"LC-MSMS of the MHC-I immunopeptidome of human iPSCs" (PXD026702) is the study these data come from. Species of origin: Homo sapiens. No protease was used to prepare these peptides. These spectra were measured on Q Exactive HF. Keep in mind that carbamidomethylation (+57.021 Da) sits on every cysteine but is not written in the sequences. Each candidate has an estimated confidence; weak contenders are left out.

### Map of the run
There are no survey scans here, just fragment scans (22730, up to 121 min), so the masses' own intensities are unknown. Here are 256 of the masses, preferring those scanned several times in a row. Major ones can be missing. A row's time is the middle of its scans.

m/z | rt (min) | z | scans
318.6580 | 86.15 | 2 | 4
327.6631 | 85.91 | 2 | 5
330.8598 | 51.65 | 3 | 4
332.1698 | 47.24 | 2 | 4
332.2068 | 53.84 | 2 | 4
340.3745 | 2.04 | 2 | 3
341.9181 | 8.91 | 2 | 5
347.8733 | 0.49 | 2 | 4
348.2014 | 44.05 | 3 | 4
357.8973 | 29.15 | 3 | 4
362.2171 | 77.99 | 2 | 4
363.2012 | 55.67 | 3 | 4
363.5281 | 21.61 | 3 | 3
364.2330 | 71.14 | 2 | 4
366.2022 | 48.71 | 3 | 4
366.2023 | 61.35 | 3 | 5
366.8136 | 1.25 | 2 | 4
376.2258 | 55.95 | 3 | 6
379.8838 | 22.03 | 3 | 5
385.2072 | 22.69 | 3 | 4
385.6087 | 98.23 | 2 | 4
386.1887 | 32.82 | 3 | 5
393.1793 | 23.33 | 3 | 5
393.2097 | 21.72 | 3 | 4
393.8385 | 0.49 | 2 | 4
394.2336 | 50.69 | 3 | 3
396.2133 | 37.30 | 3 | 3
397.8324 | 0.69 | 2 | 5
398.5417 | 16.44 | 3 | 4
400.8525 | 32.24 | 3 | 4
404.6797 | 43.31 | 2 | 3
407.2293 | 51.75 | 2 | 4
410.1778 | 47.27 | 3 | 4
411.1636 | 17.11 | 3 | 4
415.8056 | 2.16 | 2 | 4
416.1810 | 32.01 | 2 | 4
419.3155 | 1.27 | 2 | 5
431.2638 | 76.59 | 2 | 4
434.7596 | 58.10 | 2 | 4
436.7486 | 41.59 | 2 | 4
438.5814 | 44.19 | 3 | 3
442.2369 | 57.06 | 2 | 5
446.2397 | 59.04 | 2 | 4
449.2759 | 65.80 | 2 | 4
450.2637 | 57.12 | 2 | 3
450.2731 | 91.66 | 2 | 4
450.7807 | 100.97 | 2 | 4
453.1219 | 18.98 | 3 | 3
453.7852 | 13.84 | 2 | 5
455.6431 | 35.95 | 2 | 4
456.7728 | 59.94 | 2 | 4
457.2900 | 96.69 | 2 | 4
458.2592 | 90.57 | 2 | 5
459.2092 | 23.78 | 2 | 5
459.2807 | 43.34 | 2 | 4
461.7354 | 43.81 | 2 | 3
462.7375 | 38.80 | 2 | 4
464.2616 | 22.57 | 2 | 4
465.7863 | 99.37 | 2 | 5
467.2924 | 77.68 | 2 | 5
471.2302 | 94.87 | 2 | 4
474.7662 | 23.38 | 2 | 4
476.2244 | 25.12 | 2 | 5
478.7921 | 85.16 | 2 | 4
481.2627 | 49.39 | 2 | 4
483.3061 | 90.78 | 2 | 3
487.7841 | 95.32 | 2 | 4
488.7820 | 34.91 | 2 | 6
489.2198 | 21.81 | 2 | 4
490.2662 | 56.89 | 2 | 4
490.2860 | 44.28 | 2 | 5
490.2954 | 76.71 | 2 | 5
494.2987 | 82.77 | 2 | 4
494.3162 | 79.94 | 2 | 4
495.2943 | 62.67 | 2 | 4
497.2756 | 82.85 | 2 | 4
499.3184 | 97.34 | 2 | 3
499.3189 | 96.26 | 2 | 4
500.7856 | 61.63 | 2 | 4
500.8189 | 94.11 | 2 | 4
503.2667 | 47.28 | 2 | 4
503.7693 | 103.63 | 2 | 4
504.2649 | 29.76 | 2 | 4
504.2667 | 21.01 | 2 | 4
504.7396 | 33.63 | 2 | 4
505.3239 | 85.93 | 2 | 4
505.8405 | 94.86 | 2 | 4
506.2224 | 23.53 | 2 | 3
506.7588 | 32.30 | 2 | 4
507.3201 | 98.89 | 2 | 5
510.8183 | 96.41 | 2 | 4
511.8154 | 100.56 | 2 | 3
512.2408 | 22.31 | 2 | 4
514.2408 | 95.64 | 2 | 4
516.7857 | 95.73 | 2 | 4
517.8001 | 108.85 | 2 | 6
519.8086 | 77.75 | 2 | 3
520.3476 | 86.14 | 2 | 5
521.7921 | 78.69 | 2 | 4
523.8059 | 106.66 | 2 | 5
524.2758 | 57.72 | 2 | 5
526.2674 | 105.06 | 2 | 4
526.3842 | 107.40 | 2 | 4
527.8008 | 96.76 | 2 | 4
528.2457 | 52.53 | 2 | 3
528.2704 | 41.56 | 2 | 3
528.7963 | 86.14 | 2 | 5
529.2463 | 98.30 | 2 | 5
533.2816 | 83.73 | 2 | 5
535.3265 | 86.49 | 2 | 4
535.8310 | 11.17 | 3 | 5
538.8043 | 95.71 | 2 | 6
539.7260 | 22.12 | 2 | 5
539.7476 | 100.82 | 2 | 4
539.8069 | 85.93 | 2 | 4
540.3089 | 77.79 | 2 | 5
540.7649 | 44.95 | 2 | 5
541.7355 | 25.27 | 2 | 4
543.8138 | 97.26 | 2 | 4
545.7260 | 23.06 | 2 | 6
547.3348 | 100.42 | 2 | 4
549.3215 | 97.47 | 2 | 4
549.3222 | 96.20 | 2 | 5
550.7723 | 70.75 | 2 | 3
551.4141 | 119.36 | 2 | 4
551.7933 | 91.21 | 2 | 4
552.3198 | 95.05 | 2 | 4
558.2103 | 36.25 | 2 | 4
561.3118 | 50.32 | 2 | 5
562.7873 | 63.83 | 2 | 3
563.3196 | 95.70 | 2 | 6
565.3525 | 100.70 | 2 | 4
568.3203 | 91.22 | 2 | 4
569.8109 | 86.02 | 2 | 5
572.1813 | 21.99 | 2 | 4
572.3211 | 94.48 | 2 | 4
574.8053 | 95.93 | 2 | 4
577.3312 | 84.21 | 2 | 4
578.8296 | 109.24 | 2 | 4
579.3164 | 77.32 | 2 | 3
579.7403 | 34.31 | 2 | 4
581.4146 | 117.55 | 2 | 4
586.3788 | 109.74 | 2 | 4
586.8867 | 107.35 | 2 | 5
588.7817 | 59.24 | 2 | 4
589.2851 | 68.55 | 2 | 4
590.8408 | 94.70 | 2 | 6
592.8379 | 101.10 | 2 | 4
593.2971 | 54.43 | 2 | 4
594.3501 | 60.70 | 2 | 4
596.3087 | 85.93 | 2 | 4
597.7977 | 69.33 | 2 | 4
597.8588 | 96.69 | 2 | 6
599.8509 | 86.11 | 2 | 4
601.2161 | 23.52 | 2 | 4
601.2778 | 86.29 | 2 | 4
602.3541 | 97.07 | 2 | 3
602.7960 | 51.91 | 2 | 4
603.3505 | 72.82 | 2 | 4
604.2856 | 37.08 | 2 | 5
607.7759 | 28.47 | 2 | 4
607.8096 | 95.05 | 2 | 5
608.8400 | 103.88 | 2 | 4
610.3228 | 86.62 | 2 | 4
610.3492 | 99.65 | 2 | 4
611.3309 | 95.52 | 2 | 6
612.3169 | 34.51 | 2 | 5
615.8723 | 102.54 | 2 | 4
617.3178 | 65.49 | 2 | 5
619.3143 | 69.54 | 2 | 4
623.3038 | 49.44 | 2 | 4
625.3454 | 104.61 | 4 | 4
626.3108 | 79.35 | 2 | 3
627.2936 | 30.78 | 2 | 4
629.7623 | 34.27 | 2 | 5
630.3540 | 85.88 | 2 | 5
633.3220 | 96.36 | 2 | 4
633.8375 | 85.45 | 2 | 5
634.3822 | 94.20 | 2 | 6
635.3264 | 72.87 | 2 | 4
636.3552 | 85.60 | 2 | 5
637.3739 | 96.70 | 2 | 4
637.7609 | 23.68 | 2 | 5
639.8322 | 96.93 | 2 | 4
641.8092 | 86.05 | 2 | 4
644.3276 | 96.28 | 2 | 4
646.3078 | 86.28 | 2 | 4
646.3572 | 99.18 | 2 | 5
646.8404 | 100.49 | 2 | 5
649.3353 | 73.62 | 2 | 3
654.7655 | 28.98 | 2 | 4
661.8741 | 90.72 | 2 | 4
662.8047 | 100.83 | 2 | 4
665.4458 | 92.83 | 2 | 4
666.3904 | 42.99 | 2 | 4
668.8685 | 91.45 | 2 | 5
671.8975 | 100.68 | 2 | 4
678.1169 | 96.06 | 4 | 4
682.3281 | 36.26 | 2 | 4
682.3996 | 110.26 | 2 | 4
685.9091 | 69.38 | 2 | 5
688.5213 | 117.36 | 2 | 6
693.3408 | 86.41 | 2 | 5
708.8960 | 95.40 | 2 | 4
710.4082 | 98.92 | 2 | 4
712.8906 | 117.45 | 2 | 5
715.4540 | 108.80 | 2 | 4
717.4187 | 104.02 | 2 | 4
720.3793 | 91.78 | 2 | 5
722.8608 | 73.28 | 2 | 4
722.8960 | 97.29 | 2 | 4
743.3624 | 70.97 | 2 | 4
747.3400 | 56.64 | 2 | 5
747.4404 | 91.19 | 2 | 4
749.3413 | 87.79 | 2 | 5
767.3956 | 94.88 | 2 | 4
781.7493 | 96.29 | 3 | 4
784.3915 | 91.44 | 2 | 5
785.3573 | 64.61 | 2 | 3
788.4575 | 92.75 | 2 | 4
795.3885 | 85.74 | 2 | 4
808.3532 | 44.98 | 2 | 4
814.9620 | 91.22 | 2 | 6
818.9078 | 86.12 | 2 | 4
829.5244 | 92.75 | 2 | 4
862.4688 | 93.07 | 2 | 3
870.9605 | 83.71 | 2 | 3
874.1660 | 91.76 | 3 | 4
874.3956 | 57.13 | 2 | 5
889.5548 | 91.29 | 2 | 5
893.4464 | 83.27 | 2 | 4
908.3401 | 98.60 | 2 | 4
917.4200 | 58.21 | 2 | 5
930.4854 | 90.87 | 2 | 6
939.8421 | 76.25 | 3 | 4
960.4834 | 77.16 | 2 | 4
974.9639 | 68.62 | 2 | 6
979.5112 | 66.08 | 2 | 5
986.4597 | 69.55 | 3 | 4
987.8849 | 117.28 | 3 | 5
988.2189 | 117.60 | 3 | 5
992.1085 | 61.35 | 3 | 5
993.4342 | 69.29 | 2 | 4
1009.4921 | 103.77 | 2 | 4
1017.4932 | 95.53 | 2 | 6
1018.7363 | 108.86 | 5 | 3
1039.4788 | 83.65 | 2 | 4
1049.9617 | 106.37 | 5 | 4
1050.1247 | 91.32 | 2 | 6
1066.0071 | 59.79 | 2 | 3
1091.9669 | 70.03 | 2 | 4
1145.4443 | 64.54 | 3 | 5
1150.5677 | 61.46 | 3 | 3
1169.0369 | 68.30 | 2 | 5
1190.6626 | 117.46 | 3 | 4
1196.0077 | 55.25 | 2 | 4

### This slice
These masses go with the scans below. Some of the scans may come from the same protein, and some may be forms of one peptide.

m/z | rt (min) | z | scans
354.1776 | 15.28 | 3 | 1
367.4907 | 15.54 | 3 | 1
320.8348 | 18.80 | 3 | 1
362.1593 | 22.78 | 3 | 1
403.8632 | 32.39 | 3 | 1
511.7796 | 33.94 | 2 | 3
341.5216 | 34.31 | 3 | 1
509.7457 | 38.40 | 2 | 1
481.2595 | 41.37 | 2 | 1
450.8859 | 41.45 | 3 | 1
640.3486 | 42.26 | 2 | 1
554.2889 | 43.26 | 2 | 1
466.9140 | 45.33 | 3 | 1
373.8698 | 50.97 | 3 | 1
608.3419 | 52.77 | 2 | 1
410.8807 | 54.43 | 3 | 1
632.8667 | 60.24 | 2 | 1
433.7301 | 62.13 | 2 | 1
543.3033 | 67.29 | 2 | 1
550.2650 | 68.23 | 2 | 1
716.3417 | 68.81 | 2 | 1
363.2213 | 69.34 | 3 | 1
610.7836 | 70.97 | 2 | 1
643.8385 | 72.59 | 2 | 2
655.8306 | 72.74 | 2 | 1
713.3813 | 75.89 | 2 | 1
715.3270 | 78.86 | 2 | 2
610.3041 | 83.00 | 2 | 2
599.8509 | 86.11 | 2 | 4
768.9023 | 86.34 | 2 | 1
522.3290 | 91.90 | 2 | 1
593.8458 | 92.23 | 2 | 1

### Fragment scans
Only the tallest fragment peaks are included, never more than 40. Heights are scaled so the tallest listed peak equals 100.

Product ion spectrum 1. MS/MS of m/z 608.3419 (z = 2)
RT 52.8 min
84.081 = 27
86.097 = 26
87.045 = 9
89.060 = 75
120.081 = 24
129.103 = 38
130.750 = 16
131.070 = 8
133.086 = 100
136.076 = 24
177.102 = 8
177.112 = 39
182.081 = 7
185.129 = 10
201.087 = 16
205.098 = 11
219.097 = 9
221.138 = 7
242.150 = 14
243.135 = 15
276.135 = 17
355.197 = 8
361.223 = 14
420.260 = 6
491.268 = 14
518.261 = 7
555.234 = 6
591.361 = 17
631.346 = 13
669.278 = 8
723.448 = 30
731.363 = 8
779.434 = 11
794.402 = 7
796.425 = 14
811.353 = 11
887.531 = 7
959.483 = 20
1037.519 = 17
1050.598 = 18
Sequence: KKYPEKLYF
Probability: 99%
Peak annotations:
- 84.081: immonium K-NH3
- 86.097: immonium L/I
- 120.081: immonium F
- 136.076: immonium Y
- 420.260: b(3)
- 796.425: y(6)
- 887.531: b(7)
- 959.483: y(7)
- 1050.598: b(8)

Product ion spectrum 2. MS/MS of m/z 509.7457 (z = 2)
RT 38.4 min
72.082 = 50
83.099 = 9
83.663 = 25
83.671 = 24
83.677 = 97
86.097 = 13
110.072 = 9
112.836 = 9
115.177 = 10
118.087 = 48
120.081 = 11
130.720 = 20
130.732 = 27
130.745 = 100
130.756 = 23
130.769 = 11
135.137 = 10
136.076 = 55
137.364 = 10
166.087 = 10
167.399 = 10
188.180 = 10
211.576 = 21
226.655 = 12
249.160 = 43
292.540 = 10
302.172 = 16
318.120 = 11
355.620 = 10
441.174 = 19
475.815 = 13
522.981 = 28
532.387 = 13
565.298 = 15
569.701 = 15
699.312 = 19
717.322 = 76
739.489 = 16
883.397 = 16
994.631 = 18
Sequence: ITSDYHSPV
Probability: 40%
Peak annotations:
- 72.082: immonium V
- 86.097: immonium L/I
- 110.072: immonium H
- 118.087: y(1)
- 136.076: immonium Y
- 302.172: b(3)
- 699.312: b(6)-H2O
- 717.322: b(6)
- 883.397: b(8)-H2O

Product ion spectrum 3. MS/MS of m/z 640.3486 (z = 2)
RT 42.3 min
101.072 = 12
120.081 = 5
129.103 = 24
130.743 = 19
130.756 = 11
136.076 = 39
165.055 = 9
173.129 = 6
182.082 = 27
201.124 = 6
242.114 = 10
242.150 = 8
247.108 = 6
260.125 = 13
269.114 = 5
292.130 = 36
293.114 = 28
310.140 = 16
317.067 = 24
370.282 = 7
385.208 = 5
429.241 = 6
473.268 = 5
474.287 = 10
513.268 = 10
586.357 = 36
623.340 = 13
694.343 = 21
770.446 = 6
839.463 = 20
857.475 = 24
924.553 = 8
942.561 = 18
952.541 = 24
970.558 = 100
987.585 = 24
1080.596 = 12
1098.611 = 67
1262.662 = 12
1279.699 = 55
Sequence: KKLSEPSSLQY
Probability: 99%
Peak annotations:
- 101.072: immonium Q
- 136.076: immonium Y
- 173.129: int(LS-CO)
- 182.082: y(1)
- 201.124: int(LS)
- 242.150: int(LQ)
- 292.130: y(2)-H2O
- 293.114: y(2)-NH3
- 310.140: y(2)
- 370.282: b(3)
- 385.208: int(PSSL)
- 429.241: b(8) 2+
- 513.268: int(PSSLQ)
- 586.357: b(5)
- 694.343: y(6)
- 770.446: b(7)
- 839.463: b(8)-H2O
- 857.475: b(8)
- 942.561: a(9)
- 952.541: b(9)-H2O
- 970.558: b(9)
- 1098.611: b(10)
- 1279.699: prec

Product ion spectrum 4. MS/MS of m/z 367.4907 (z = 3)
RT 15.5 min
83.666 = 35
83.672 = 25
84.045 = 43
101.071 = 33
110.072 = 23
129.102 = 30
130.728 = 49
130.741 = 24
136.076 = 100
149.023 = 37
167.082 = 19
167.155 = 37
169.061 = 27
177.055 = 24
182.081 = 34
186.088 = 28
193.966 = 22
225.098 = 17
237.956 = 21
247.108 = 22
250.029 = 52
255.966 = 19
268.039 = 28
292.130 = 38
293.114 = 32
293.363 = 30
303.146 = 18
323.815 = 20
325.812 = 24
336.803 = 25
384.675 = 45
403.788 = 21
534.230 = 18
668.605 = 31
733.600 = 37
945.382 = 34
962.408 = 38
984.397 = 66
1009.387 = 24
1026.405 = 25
Sequence: GQM(+15.99)PHSHQY
Probability: 99%
Peak annotations:
- 84.045: immonium Q-NH3
- 101.071: immonium Q
- 110.072: immonium H
- 136.076: immonium Y
- 169.061: b(2)-NH3
- 182.081: y(1)
- 186.088: b(2)
- 292.130: y(2)-H2O
- 293.114: y(2)-NH3
- 384.675: y(6) 2+
- 534.230: y(4)
- 1026.405: y(8)-NH3

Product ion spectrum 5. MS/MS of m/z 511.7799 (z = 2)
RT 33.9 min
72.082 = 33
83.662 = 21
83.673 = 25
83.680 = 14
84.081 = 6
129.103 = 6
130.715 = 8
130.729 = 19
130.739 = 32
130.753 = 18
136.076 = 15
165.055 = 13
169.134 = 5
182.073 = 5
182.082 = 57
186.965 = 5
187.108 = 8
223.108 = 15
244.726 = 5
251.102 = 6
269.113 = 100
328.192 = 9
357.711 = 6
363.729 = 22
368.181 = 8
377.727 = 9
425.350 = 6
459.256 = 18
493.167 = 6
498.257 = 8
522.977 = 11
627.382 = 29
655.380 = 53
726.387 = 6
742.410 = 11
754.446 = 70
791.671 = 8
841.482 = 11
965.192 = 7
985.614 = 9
Sequence: KKSDPVVSY
Probability: 99%
Peak annotations:
- 72.082: immonium V
- 84.081: immonium K-NH3
- 136.076: immonium Y
- 182.082: y(1)
- 187.108: int(VS)
- 251.102: y(2)-H2O
- 269.113: y(2)
- 328.192: b(6) 2+
- 368.181: y(3)
- 377.727: b(7) 2+
- 459.256: b(4)
- 627.382: a(6)
- 655.380: b(6)
- 754.446: b(7)
- 841.482: b(8)

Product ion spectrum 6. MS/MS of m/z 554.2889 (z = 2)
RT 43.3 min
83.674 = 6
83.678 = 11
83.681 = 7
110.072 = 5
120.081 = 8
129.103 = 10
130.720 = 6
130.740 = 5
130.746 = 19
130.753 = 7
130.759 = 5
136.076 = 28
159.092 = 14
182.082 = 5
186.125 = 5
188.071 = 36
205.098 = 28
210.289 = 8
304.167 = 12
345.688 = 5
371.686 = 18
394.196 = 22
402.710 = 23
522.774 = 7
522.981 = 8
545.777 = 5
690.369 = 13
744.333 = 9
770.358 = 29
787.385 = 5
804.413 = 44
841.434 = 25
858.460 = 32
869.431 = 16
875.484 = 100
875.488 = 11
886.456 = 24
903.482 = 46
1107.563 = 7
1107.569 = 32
Sequence: RKYGNANVW
Probability: 90%
Peak annotations:
- 136.076: immonium Y
- 159.092: immonium W
- 205.098: y(1)
- 304.167: y(2)
- 345.688: b(6) 2+
- 394.196: b(7)-NH3 2+
- 402.710: b(7) 2+
- 545.777: prec-NH3 2+
- 690.369: b(6)
- 787.385: b(7)-NH3
- 804.413: b(7)
- 875.488: a(8)
- 886.456: b(8)-NH3
- 903.482: b(8)
- 1107.569: prec

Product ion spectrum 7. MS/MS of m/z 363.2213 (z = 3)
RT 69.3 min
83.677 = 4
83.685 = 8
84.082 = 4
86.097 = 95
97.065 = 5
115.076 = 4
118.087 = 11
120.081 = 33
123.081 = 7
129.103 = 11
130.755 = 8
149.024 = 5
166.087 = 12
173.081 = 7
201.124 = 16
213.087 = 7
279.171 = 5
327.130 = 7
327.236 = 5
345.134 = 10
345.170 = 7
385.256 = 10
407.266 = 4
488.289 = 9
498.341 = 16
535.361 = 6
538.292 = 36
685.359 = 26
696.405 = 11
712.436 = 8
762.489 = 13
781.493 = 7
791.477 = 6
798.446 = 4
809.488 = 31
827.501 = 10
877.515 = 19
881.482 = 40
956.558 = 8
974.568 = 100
Sequence: LPDNLKKLF
Probability: 99%
Peak annotations:
- 84.082: immonium K-NH3
- 86.097: immonium L/I
- 120.081: immonium F
- 166.087: y(1)
- 213.087: int(PD)
- 279.171: y(2)
- 327.130: int(PDN)
- 407.266: y(3)
- 535.361: y(4)
- 696.405: int(PDNLKK)
- 762.489: y(6)
- 781.493: a(7)
- 791.477: b(7)-H2O
- 809.488: b(7)
- 877.515: y(7)
- 956.558: y(8)-H2O
- 974.568: y(8)

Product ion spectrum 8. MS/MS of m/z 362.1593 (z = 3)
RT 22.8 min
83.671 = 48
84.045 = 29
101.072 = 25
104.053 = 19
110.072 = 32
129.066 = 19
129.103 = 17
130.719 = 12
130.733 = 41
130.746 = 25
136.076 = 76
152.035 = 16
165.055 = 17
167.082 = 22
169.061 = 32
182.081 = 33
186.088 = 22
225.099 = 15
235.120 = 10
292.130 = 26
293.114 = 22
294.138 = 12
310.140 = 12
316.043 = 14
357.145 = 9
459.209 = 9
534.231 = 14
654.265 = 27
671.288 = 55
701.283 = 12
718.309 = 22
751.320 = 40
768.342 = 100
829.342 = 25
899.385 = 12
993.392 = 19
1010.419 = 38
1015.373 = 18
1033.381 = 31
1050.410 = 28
Against scan 4, the neutral mass is about 15.99 Da lighter. The peaks in common include that scan's b(2), y(1) and y(4).
Sequence: GQMPHSHQY
Probability: 99%
Peak annotations:
- 84.045: immonium Q-NH3
- 101.072: immonium Q
- 104.053: immonium M
- 110.072: immonium H
- 136.076: immonium Y
- 169.061: b(2)-NH3
- 182.081: y(1)
- 186.088: b(2)
- 225.099: int(HS)
- 235.120: int(PH)
- 292.130: y(2)-H2O
- 293.114: y(2)-NH3
- 310.140: y(2)
- 459.209: int(PHSH)
- 534.231: y(4)
- 654.265: y(5)-NH3
- 671.288: y(5)
- 751.320: y(6)-NH3
- 768.342: y(6)
- 899.385: y(7)
- 1010.419: y(8)-NH3

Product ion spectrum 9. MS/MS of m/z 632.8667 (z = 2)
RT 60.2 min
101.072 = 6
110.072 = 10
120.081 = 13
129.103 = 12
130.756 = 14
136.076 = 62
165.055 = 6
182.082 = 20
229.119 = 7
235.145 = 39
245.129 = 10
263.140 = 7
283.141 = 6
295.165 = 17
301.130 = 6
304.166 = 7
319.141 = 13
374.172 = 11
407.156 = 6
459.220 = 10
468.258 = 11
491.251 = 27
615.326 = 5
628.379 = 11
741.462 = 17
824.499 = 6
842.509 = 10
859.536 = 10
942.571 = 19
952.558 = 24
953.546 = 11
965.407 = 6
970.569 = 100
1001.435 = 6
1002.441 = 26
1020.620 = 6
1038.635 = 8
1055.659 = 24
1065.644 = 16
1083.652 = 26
Sequence: RKLTELTQLY
Probability: 99%
Peak annotations:
- 101.072: immonium Q
- 136.076: immonium Y
- 182.082: y(1)
- 295.165: y(2)
- 628.379: b(5)
- 741.462: b(6)
- 824.499: b(7)-H2O
- 842.509: b(7)
- 942.571: a(8)
- 952.558: b(8)-H2O
- 953.546: b(8)-NH3
- 970.569: b(8)
- 1055.659: a(9)
- 1065.644: b(9)-H2O
- 1083.652: b(9)

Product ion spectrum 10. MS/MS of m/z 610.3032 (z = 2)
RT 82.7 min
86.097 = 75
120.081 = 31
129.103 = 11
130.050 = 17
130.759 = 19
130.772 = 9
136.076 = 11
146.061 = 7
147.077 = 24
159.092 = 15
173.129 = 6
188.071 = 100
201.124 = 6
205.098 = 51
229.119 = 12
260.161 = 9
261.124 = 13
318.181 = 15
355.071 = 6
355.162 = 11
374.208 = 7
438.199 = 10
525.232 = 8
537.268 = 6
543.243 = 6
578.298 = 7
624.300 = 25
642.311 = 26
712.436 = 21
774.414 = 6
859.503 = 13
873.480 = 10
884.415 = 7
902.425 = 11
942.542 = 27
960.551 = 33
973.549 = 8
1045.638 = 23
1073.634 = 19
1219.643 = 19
Sequence: SPEQTVPYLW
Probability: 90%
Peak annotations:
- 86.097: immonium L/I
- 136.076: immonium Y
- 159.092: immonium W
- 205.098: y(1)
- 318.181: y(2)
- 355.162: int(PEQ)
- 374.208: int(PYL)
- 525.232: b(5)-H2O
- 543.243: b(5)
- 578.298: y(4)
- 624.300: b(6)-H2O
- 642.311: b(6)
- 884.415: b(8)-H2O
- 902.425: b(8)

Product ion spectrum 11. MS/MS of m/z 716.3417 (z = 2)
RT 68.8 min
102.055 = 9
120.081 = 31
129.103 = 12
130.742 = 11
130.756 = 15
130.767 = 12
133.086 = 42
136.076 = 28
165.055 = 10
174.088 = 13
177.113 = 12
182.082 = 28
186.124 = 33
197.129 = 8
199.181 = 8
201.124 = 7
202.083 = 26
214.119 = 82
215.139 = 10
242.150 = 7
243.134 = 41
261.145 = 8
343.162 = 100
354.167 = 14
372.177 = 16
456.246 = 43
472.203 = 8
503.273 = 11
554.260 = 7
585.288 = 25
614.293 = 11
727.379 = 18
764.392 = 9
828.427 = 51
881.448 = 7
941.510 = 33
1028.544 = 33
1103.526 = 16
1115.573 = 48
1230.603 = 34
Sequence: NSDSSLTLREFY
Probability: 99%
Peak annotations:
- 102.055: immonium E
- 120.081: immonium F
- 136.076: immonium Y
- 174.088: a(2)
- 182.082: y(1)
- 202.083: b(2)
- 614.293: y(4)
- 727.379: y(5)
- 828.427: y(6)
- 941.510: y(7)
- 1028.544: y(8)
- 1103.526: b(10)
- 1115.573: y(9)
- 1230.603: y(10)

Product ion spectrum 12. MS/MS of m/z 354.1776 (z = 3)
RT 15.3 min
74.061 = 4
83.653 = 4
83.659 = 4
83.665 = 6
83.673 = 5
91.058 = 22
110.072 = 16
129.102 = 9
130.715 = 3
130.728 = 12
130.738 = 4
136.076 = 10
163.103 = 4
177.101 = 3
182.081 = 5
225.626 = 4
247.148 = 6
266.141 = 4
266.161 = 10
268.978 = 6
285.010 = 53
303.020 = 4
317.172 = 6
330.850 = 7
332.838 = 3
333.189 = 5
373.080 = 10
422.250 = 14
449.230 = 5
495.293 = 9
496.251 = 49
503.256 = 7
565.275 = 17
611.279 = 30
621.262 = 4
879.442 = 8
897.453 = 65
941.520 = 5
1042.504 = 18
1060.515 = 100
Sequence: HKSPDGRTY
Probability: 99%
Peak annotations:
- 74.061: immonium T
- 110.072: immonium H
- 136.076: immonium Y
- 177.101: b(3) 2+
- 182.081: y(1)
- 225.626: b(4) 2+
- 266.161: b(2)
- 496.251: y(4)
- 565.275: b(5)
- 611.279: y(5)
- 879.442: b(8)
- 1060.515: prec

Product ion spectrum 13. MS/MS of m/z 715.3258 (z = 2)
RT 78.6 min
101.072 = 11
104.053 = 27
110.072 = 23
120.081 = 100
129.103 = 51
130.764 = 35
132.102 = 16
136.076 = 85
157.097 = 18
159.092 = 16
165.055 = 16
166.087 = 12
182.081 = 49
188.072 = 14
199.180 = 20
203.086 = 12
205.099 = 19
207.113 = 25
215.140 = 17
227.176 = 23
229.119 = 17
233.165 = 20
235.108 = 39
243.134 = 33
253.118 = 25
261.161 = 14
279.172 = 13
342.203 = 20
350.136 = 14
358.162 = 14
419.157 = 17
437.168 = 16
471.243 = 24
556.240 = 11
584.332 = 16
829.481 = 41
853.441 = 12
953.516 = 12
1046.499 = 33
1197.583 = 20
Sequence: FLADPVSNMAMAY
Probability: 90%
Peak annotations:
- 104.053: immonium M
- 120.081: immonium F
- 136.076: immonium Y
- 182.081: y(1)
- 233.165: a(2)
- 235.108: y(2)-H2O
- 253.118: y(2)
- 261.161: b(2)
- 1046.499: b(10)

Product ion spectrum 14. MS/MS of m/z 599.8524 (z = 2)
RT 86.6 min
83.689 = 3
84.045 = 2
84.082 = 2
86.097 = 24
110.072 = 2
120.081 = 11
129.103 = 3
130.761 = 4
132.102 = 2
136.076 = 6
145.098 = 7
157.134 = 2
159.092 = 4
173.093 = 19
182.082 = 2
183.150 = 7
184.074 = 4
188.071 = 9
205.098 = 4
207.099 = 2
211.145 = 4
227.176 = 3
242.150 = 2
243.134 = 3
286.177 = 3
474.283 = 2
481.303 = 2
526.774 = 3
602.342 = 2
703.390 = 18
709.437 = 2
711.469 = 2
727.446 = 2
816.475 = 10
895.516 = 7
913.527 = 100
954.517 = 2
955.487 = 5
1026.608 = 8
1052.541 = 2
Sequence: TALPLTQLRW
Probability: 99%
Peak annotations:
- 84.045: immonium Q-NH3
- 86.097: immonium L/I
- 145.098: a(2)
- 159.092: immonium W
- 173.093: b(2)
- 183.150: int(LP-CO)
- 205.098: y(1)
- 211.145: int(LP)
- 242.150: int(QL)
- 286.177: b(3)
- 474.283: y(3)
- 602.342: y(4)
- 703.390: y(5)
- 709.437: int(PLTQLR)
- 816.475: y(6)
- 895.516: y(7)-H2O
- 913.527: y(7)
- 1026.608: y(8)

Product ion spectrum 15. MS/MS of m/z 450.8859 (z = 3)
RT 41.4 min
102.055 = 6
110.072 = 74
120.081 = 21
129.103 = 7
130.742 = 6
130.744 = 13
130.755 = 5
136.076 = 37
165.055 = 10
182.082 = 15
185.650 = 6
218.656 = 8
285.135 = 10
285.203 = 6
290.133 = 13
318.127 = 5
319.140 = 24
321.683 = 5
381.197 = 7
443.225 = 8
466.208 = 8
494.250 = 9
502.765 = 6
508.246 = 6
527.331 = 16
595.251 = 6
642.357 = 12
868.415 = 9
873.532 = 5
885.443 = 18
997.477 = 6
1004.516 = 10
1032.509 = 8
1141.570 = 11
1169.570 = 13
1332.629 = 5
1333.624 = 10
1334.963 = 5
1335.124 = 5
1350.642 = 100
Sequence: RKIEDNEFHY
Probability: 99%
Peak annotations:
- 102.055: immonium E
- 110.072: immonium H
- 120.081: immonium F
- 136.076: immonium Y
- 182.082: y(1)
- 285.135: int(FH)
- 285.203: b(2)
- 319.140: y(2)
- 321.683: b(5) 2+
- 443.225: b(7) 2+
- 466.208: y(3)
- 508.246: b(8)-NH3 2+
- 527.331: b(4)
- 595.251: y(4)
- 642.357: b(5)
- 868.415: b(7)-NH3
- 885.443: b(7)
- 1004.516: a(8)
- 1032.509: b(8)
- 1141.570: a(9)
- 1169.570: b(9)
- 1350.642: prec

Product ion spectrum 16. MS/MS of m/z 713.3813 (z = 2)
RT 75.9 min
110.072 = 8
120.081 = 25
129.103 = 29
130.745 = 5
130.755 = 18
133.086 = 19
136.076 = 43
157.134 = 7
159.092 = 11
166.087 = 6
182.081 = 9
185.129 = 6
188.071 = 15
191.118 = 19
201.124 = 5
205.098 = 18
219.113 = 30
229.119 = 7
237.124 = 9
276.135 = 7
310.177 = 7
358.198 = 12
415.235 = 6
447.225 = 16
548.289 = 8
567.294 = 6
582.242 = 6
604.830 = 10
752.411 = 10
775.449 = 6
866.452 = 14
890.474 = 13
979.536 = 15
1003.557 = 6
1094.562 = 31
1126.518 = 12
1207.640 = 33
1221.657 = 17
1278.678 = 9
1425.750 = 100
Sequence: FAIDLNGKKYAW
Probability: 99%
Peak annotations:
- 120.081: immonium F
- 136.076: immonium Y
- 157.134: int(AI-CO)
- 159.092: immonium W
- 185.129: int(AI)
- 191.118: a(2)
- 201.124: int(ID-CO)
- 205.098: y(1)
- 219.113: b(2)
- 229.119: int(ID)
- 276.135: y(2)
- 447.225: b(4)
- 567.294: y(4)
- 752.411: y(6)
- 866.452: y(7)
- 979.536: y(8)
- 1094.562: y(9)
- 1207.640: y(10)
- 1221.657: b(11)
- 1278.678: y(11)
- 1425.750: prec

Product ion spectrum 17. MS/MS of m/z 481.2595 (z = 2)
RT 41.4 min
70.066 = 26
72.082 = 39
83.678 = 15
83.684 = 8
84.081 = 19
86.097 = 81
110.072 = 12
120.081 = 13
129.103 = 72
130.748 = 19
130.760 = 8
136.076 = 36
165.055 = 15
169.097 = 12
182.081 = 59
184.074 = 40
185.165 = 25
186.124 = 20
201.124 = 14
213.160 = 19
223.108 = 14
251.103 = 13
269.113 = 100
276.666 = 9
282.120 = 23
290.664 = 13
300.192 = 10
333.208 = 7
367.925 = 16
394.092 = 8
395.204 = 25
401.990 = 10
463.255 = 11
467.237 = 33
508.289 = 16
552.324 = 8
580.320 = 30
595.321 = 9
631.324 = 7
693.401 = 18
Sequence: GKSGHILSY
Probability: 99%
Peak annotations:
- 84.081: immonium K-NH3
- 86.097: immonium L/I
- 110.072: immonium H
- 136.076: immonium Y
- 169.097: b(2)-NH3
- 182.081: y(1)
- 186.124: b(2)
- 201.124: int(LS)
- 251.103: y(2)-H2O
- 269.113: y(2)
- 282.120: int(SGH)
- 290.664: b(6) 2+
- 395.204: int(SGHI)
- 467.237: b(5)
- 552.324: a(6)
- 580.320: b(6)
- 693.401: b(7)

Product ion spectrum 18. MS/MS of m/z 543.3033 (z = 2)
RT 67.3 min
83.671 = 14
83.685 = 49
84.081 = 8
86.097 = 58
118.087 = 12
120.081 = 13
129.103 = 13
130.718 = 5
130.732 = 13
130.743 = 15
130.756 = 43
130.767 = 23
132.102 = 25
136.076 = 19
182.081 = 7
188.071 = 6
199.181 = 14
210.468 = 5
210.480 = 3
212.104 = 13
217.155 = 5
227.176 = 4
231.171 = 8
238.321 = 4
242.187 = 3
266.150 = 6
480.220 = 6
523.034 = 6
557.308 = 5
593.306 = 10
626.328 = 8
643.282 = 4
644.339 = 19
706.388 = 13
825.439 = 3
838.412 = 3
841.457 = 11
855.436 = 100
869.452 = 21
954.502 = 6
Sequence: KLWESPNVL
Probability: 99%
Peak annotations:
- 84.081: immonium K-NH3
- 86.097: immonium L/I
- 132.102: y(1)
- 231.171: y(2)
- 242.187: b(2)
- 557.308: b(4)
- 626.328: b(5)-H2O
- 644.339: b(5)
- 838.412: b(7)-NH3
- 855.436: b(7)
- 954.502: b(8)

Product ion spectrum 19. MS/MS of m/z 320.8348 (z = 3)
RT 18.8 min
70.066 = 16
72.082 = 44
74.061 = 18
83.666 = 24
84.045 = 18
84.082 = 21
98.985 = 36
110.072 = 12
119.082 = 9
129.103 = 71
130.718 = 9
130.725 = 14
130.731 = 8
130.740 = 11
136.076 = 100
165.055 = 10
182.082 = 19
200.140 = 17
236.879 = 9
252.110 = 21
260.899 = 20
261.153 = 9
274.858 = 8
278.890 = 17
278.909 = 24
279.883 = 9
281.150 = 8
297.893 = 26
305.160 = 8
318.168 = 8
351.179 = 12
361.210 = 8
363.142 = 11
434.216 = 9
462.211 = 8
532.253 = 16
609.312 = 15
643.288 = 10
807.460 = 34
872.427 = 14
Sequence: AKTQGGHVY
Probability: 99%
Peak annotations:
- 72.082: immonium V
- 74.061: immonium T
- 84.045: immonium Q-NH3
- 84.082: immonium K-NH3
- 110.072: immonium H
- 136.076: immonium Y
- 182.082: y(1)
- 200.140: b(2)
- 252.110: int(GGH)
- 281.150: y(2)
- 351.179: int(GGHV)
- 532.253: y(5)
- 643.288: y(6)-NH3
- 872.427: y(8)-NH3

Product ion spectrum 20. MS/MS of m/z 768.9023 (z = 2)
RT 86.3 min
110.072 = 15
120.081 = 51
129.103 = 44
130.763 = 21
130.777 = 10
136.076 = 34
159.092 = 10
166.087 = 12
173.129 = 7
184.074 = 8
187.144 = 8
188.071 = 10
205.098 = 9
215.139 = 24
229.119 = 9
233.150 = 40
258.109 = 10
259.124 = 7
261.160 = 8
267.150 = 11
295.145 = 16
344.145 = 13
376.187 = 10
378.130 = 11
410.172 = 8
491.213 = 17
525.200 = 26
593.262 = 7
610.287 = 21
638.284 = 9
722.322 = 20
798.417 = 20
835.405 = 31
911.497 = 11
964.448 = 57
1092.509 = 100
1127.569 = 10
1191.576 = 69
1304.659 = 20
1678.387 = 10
Sequence: KMISM(+15.99)DIEQVITL
Probability: 60%
Lower-ranked matches: KM(+15.99)ISMDIEQVITL [35%]
Peak annotations for the first candidate:
- 215.139: y(2)-H2O
- 229.119: int(DI)
- 233.150: y(2)
- 258.109: int(EQ)
- 722.322: b(6)
- 835.405: b(7)
- 964.448: b(8)
- 1092.509: b(9)
- 1127.569: b(10)-CH4SO
- 1191.576: b(10)
- 1304.659: b(11)

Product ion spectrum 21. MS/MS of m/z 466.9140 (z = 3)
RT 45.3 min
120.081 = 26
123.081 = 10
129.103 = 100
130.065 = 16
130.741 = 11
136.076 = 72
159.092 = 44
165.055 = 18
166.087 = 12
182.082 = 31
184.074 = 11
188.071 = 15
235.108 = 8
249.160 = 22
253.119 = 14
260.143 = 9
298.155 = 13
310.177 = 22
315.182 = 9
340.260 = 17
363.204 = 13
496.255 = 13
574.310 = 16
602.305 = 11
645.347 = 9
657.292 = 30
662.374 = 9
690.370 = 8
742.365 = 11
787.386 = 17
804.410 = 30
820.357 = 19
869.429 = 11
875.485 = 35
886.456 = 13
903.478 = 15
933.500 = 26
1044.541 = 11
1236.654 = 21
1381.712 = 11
Against scan 6, this peptide measures about 291.16 Da heavier. Recurring here: that scan's b(6), b(7) and b(8). Shifted by that mass: that scan's y(1) to 496.255 (y(3) here).
Sequence: RKYGNANVWKY
Probability: 98%
Peak annotations:
- 136.076: immonium Y
- 159.092: immonium W
- 182.082: y(1)
- 310.177: y(2)
- 496.255: y(3)
- 602.305: b(5)-NH3
- 662.374: a(6)
- 690.370: b(6)
- 787.386: b(7)-NH3
- 804.410: b(7)
- 875.485: a(8)
- 886.456: b(8)-NH3
- 903.478: b(8)

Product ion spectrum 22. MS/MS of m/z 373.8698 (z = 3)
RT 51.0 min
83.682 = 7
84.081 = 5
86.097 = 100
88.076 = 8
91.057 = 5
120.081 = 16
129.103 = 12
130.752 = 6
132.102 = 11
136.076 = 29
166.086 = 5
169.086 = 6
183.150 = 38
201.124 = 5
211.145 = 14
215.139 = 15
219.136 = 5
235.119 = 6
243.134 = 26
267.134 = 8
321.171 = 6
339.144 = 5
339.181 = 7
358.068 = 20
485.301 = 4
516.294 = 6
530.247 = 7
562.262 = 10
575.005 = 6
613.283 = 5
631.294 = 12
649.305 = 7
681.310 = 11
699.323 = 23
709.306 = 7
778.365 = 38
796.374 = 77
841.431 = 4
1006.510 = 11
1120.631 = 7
Sequence: IPLPHGTHTF
Probability: 99%
Peak annotations:
- 86.097: immonium L/I
- 120.081: immonium F
- 166.086: y(1)
- 183.150: a(2)
- 211.145: b(2)
- 235.119: int(PH)
- 267.134: y(2)
- 530.247: int(PHGTH)
- 562.262: y(5)
- 631.294: int(PHGTHT)
- 681.310: y(6)-H2O
- 699.323: y(6)
- 778.365: y(7)-H2O
- 796.374: y(7)
- 1006.510: y(9)

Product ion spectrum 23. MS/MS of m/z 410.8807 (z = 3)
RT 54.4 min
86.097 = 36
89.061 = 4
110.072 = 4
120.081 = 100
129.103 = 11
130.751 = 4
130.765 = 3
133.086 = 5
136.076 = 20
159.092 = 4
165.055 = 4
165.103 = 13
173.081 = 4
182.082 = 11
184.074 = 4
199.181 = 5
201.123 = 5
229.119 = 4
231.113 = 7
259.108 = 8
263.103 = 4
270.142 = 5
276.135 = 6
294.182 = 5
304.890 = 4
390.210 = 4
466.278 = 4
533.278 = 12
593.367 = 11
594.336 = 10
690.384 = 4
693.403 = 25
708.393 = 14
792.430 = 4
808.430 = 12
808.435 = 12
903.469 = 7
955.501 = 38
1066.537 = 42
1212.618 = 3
Sequence: FQFDVQRKY
Probability: 99%
Peak annotations:
- 120.081: immonium F
- 136.076: immonium Y
- 182.082: y(1)
- 259.108: b(2)-NH3
- 263.103: int(FD)
- 276.135: b(2)
- 466.278: y(3)
- 533.278: y(8)-H2O 2+
- 594.336: y(4)
- 693.403: y(5)
- 808.430: y(6)
- 955.501: y(7)
- 1066.537: y(8)-NH3

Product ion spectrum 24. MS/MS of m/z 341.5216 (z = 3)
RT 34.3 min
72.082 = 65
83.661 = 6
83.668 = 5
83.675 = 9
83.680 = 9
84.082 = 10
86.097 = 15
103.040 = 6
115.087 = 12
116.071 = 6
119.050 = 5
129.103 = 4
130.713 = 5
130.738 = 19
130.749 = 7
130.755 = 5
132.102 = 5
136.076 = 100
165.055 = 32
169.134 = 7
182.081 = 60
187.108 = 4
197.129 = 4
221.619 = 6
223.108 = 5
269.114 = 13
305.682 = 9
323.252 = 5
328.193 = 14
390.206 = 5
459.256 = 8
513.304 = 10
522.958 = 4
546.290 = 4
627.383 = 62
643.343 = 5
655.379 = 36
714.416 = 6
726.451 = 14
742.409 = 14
Same neutral mass as scan 5, at another charge and at about the same time. Recurring here: scan 5's b(4), b(6), b(6) 2+, y(1) and y(2).
Sequence: KKSDPVVSY
Probability: 99%
Peak annotations:
- 72.082: immonium V
- 84.082: immonium K-NH3
- 129.103: b(2) 2+
- 136.076: immonium Y
- 169.134: int(PV-CO)
- 182.081: y(1)
- 187.108: int(VS)
- 197.129: int(PV)
- 221.619: b(4)-NH3 2+
- 269.114: y(2)
- 328.193: b(6) 2+
- 459.256: b(4)
- 546.290: y(5)-H2O
- 627.383: a(6)
- 655.379: b(6)

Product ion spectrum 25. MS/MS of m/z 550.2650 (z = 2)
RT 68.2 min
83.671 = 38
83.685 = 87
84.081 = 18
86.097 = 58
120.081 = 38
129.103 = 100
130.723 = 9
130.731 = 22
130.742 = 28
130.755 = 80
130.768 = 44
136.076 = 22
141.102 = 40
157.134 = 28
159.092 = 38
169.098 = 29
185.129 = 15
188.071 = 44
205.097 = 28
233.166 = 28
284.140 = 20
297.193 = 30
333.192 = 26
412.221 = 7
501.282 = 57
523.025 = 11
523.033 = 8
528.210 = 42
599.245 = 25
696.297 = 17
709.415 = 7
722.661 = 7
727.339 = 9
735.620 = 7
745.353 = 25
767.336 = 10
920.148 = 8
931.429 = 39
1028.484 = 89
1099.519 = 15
Sequence: APWEDPAKW
Probability: 99%
Peak annotations:
- 84.081: immonium K-NH3
- 141.102: a(2)
- 159.092: immonium W
- 169.098: b(2)
- 205.097: y(1)
- 297.193: int(PAK)
- 333.192: y(2)
- 412.221: int(DPAK)
- 501.282: y(4)
- 528.210: int(PWED)
- 599.245: b(5)
- 696.297: b(6)
- 727.339: y(6)-H2O
- 745.353: y(6)
- 767.336: b(7)
- 931.429: y(7)
- 1028.484: y(8)
- 1099.519: prec

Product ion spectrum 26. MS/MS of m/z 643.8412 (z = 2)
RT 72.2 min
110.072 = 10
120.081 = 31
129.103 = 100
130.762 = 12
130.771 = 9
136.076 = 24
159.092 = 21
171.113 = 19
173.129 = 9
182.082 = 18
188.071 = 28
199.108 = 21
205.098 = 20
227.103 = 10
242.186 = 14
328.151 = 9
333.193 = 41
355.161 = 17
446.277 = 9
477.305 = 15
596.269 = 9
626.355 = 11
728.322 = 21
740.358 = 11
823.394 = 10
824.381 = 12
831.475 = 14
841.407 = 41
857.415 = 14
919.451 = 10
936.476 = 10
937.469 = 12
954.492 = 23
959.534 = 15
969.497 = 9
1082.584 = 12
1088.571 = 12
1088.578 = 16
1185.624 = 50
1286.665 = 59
Sequence: TPEQSANLLKW
Probability: 99%
Peak annotations:
- 159.092: immonium W
- 171.113: a(2)
- 199.108: b(2)
- 205.098: y(1)
- 227.103: int(PE)
- 242.186: int(LK)
- 328.151: b(3)
- 333.193: y(2)
- 355.161: int(PEQ)
- 446.277: y(3)
- 596.269: b(6)-H2O
- 728.322: b(7)
- 823.394: b(8)-H2O
- 824.381: b(8)-NH3
- 831.475: y(7)
- 841.407: b(8)
- 936.476: b(9)-H2O
- 937.469: b(9)-NH3
- 954.492: b(9)
- 959.534: y(8)
- 1082.584: b(10)
- 1088.571: y(9)
- 1185.624: y(10)

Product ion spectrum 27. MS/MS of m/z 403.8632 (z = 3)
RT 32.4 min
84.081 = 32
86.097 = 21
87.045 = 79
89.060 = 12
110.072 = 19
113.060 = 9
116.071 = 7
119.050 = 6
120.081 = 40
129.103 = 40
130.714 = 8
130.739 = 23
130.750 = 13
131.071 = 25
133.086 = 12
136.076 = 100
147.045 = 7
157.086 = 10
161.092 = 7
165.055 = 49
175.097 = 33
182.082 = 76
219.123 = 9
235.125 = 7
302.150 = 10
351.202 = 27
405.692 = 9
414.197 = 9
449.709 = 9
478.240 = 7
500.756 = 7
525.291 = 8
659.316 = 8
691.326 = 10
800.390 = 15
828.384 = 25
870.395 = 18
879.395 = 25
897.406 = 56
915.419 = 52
Sequence: KTDSTGTHSLY
Probability: 90%
Peak annotations:
- 84.081: immonium K-NH3
- 86.097: immonium L/I
- 110.072: immonium H
- 136.076: immonium Y
- 182.082: y(1)
- 405.692: b(8)-H2O 2+
- 414.197: b(4)-H2O
- 659.316: y(6)-H2O
- 691.326: b(7)
- 800.390: a(8)
- 828.384: b(8)
- 897.406: b(9)-H2O
- 915.419: b(9)

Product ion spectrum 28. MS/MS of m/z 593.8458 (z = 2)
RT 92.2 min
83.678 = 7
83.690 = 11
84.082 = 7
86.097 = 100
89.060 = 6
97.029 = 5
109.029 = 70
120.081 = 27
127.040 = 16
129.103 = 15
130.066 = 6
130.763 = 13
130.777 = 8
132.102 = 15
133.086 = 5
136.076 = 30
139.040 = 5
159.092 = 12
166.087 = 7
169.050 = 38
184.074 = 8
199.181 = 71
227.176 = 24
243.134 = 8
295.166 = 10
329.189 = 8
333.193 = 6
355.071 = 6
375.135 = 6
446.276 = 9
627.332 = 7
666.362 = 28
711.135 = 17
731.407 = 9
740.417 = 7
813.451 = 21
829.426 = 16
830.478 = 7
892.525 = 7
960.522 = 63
Sequence: LLFGKIGYYL
Probability: 90%
Peak annotations:
- 84.082: immonium K-NH3
- 86.097: immonium L/I
- 120.081: immonium F
- 132.102: y(1)
- 136.076: immonium Y
- 199.181: a(2)
- 227.176: b(2)
- 295.166: y(2)
- 333.193: int(FGK)
- 446.276: int(LFGK)
- 813.451: y(7)
- 892.525: b(8)
- 960.522: y(8)

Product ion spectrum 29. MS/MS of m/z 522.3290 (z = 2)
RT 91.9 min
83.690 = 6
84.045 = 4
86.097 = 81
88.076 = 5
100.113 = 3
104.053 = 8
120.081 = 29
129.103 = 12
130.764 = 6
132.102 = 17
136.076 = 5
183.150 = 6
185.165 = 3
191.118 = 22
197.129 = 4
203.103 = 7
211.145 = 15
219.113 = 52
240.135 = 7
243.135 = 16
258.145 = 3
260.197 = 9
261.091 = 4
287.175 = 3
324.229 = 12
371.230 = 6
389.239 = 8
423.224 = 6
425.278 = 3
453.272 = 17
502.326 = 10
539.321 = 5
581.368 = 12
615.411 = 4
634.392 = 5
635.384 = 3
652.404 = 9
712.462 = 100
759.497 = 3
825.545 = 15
Sequence: FAIPLIEKL
Probability: 99%
Peak annotations:
- 84.045: immonium E-H2O
- 86.097: immonium L/I
- 120.081: immonium F
- 132.102: y(1)
- 183.150: int(IP-CO)
- 191.118: a(2)
- 211.145: int(IP)
- 219.113: b(2)
- 240.135: int(EK-H2O)
- 243.135: int(IE)
- 258.145: int(EK)
- 260.197: y(2)
- 324.229: int(IPL)
- 371.230: y(3)-H2O
- 389.239: y(3)
- 453.272: int(PLIE)
- 502.326: y(4)
- 581.368: int(PLIEK)
- 615.411: y(5)
- 712.462: y(6)
- 825.545: y(7)

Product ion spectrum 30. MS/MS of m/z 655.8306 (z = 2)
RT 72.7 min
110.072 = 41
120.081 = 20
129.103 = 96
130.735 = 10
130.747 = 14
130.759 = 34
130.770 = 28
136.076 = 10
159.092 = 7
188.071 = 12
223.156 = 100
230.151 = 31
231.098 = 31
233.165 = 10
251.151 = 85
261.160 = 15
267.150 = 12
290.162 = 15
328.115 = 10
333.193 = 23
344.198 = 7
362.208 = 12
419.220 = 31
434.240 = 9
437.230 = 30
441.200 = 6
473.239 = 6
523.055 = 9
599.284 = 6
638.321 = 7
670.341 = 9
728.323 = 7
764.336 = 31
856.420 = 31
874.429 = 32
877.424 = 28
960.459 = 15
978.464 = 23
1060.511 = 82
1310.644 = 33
Sequence: HIWPDDITKW
Probability: 99%
Peak annotations:
- 110.072: immonium H
- 159.092: immonium W
- 223.156: a(2)
- 230.151: int(TK)
- 251.151: b(2)
- 328.115: int(PDD)
- 333.193: y(2)
- 419.220: b(3)-H2O
- 434.240: y(3)
- 437.230: b(3)
- 441.200: int(PDDI)
- 670.341: int(PDDITK)
- 764.336: b(6)
- 856.420: y(7)-H2O
- 874.429: y(7)
- 877.424: b(7)
- 960.459: b(8)-H2O
- 978.464: b(8)
- 1060.511: y(8)

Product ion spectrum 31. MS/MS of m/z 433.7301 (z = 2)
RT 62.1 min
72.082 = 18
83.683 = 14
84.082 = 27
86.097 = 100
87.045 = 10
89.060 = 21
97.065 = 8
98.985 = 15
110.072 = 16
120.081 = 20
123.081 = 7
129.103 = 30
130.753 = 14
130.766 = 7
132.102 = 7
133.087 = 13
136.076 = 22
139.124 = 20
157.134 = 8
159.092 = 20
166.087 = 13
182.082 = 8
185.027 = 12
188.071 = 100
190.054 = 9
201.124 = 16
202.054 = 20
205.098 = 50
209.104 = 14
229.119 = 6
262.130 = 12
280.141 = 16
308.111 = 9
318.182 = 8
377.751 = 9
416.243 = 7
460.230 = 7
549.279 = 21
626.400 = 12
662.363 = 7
Sequence: HAAPTALW
Probability: 98%
Peak annotations:
- 86.097: immonium L/I
- 110.072: immonium H
- 159.092: immonium W
- 205.098: y(1)
- 209.104: b(2)
- 262.130: b(3)-H2O
- 280.141: b(3)
- 318.182: y(2)
- 460.230: b(5)-H2O
- 549.279: b(6)
- 662.363: b(7)

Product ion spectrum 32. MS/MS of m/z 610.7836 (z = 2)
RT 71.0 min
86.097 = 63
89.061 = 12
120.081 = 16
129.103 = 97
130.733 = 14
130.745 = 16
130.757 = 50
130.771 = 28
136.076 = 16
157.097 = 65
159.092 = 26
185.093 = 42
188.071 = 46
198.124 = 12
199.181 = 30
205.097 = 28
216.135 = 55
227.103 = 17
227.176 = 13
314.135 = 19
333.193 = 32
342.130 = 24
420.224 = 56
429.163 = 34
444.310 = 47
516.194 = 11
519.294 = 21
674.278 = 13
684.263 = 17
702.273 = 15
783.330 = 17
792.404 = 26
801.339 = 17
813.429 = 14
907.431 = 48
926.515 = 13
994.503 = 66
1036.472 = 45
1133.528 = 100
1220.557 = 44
Sequence: SPEDSWVSKW
Probability: 99%
Peak annotations:
- 157.097: a(2)
- 159.092: immonium W
- 185.093: b(2)
- 198.124: int(SK-H2O)
- 205.097: y(1)
- 216.135: int(SK)
- 227.103: int(PE)
- 314.135: b(3)
- 333.193: y(2)
- 342.130: int(PED)
- 420.224: y(3)
- 429.163: b(4)
- 516.194: b(5)
- 519.294: y(4)
- 674.278: a(6)
- 684.263: b(6)-H2O
- 702.273: b(6)
- 783.330: b(7)-H2O
- 792.404: y(6)
- 801.339: b(7)
- 907.431: y(7)
- 1036.472: y(8)
- 1133.528: y(9)
- 1220.557: prec

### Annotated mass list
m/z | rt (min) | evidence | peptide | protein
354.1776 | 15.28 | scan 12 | HKSPDGRTY | PRPF40A
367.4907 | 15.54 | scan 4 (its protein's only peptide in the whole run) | GQM(+15.99)PHSHQY | DYRK1A (rests on one peptide)
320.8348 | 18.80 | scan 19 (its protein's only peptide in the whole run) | AKTQGGHVY | RCBTB1 (or a close relative) (rests on one peptide)
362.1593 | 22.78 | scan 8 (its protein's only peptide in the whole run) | GQMPHSHQY | DYRK1A (rests on one peptide)
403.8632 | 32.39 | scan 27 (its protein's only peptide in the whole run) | KTDSTGTHSLY | SIPA1L1 (or a close relative) (rests on one peptide)
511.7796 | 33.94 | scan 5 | KKSDPVVSY | EEF2
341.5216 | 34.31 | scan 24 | KKSDPVVSY | EEF2
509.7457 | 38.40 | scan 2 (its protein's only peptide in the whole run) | ITSDYHSPV (only a guess) | KCNQ4, if the peptide is right (rests on one peptide)
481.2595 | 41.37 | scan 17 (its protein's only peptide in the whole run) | GKSGHILSY | NCOR1 (rests on one peptide)
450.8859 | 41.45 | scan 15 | RKIEDNEFHY | NRDC
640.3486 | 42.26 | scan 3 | KKLSEPSSLQY | HMGCR
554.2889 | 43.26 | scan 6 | RKYGNANVW | PPP2CA (or a close relative)
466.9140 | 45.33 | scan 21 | RKYGNANVWKY | PPP2CA (or a close relative)
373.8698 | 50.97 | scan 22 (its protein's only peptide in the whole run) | IPLPHGTHTF | PELI1 (rests on one peptide)
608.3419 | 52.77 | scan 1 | KKYPEKLYF | MED23
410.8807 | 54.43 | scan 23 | FQFDVQRKY | NRDC
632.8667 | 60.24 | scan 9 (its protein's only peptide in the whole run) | RKLTELTQLY | APOL6 (rests on one peptide)
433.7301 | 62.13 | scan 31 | HAAPTALW | GSE1
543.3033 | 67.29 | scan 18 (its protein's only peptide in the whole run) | KLWESPNVL | IFT27 (rests on one peptide)
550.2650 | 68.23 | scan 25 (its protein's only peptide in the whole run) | APWEDPAKW | NAV2 (rests on one peptide)
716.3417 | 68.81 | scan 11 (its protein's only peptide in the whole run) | NSDSSLTLREFY | FSTL4 (rests on one peptide)
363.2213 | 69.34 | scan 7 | LPDNLKKLF | DYNC1H1
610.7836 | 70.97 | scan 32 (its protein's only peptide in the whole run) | SPEDSWVSKW | SUPT4H1 (rests on one peptide)
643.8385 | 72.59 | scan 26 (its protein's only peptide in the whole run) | TPEQSANLLKW | LCMT1 (rests on one peptide)
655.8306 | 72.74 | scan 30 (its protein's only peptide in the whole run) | HIWPDDITKW | RHBDF2 (rests on one peptide)
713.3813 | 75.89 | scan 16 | FAIDLNGKKYAW | XRN2
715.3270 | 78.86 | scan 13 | FLADPVSNMAMAY | YIF1B
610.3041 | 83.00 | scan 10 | SPEQTVPYLW | DYNC1H1
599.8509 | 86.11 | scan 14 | TALPLTQLRW | DYNC1H1
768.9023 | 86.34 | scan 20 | KMISM(+15.99)DIEQVITL (site uncertain) | HMGCR
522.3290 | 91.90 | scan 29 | FAIPLIEKL | DDX21
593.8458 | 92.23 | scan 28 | LLFGKIGYYL | YIF1B

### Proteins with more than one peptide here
- Scans 3 and 20: 2 peptides of 3-hydroxy-3-methylglutaryl-coenzyme A reductase (HMGCR, P04035). These scans cover residues 314-326 and 501-511 of its 888 residues.
- Scans 6 and 21: 2 peptides of Serine/threonine-protein phosphatase 2A catalytic subunit alpha isoform (PPP2CA, P67775). These scans cover residues 135-145 of its 309 residues. Each could also come from a close relative.
- Scans 7, 10 and 14: 3 peptides of Cytoplasmic dynein 1 heavy chain 1 (DYNC1H1, Q14204). These scans cover residues 2028-2036, 3965-3974 and 4583-4592 of its 4646 residues.
- Scans 13 and 28: 2 peptides of Protein YIF1B (YIF1B, Q5BJH7). These scans cover residues 72-84 and 241-250 of its 314 residues.
- Scans 15 and 23: 2 peptides of Nardilysin (NRDC, O43847). These scans cover residues 274-282 and 546-555 of its 1151 residues.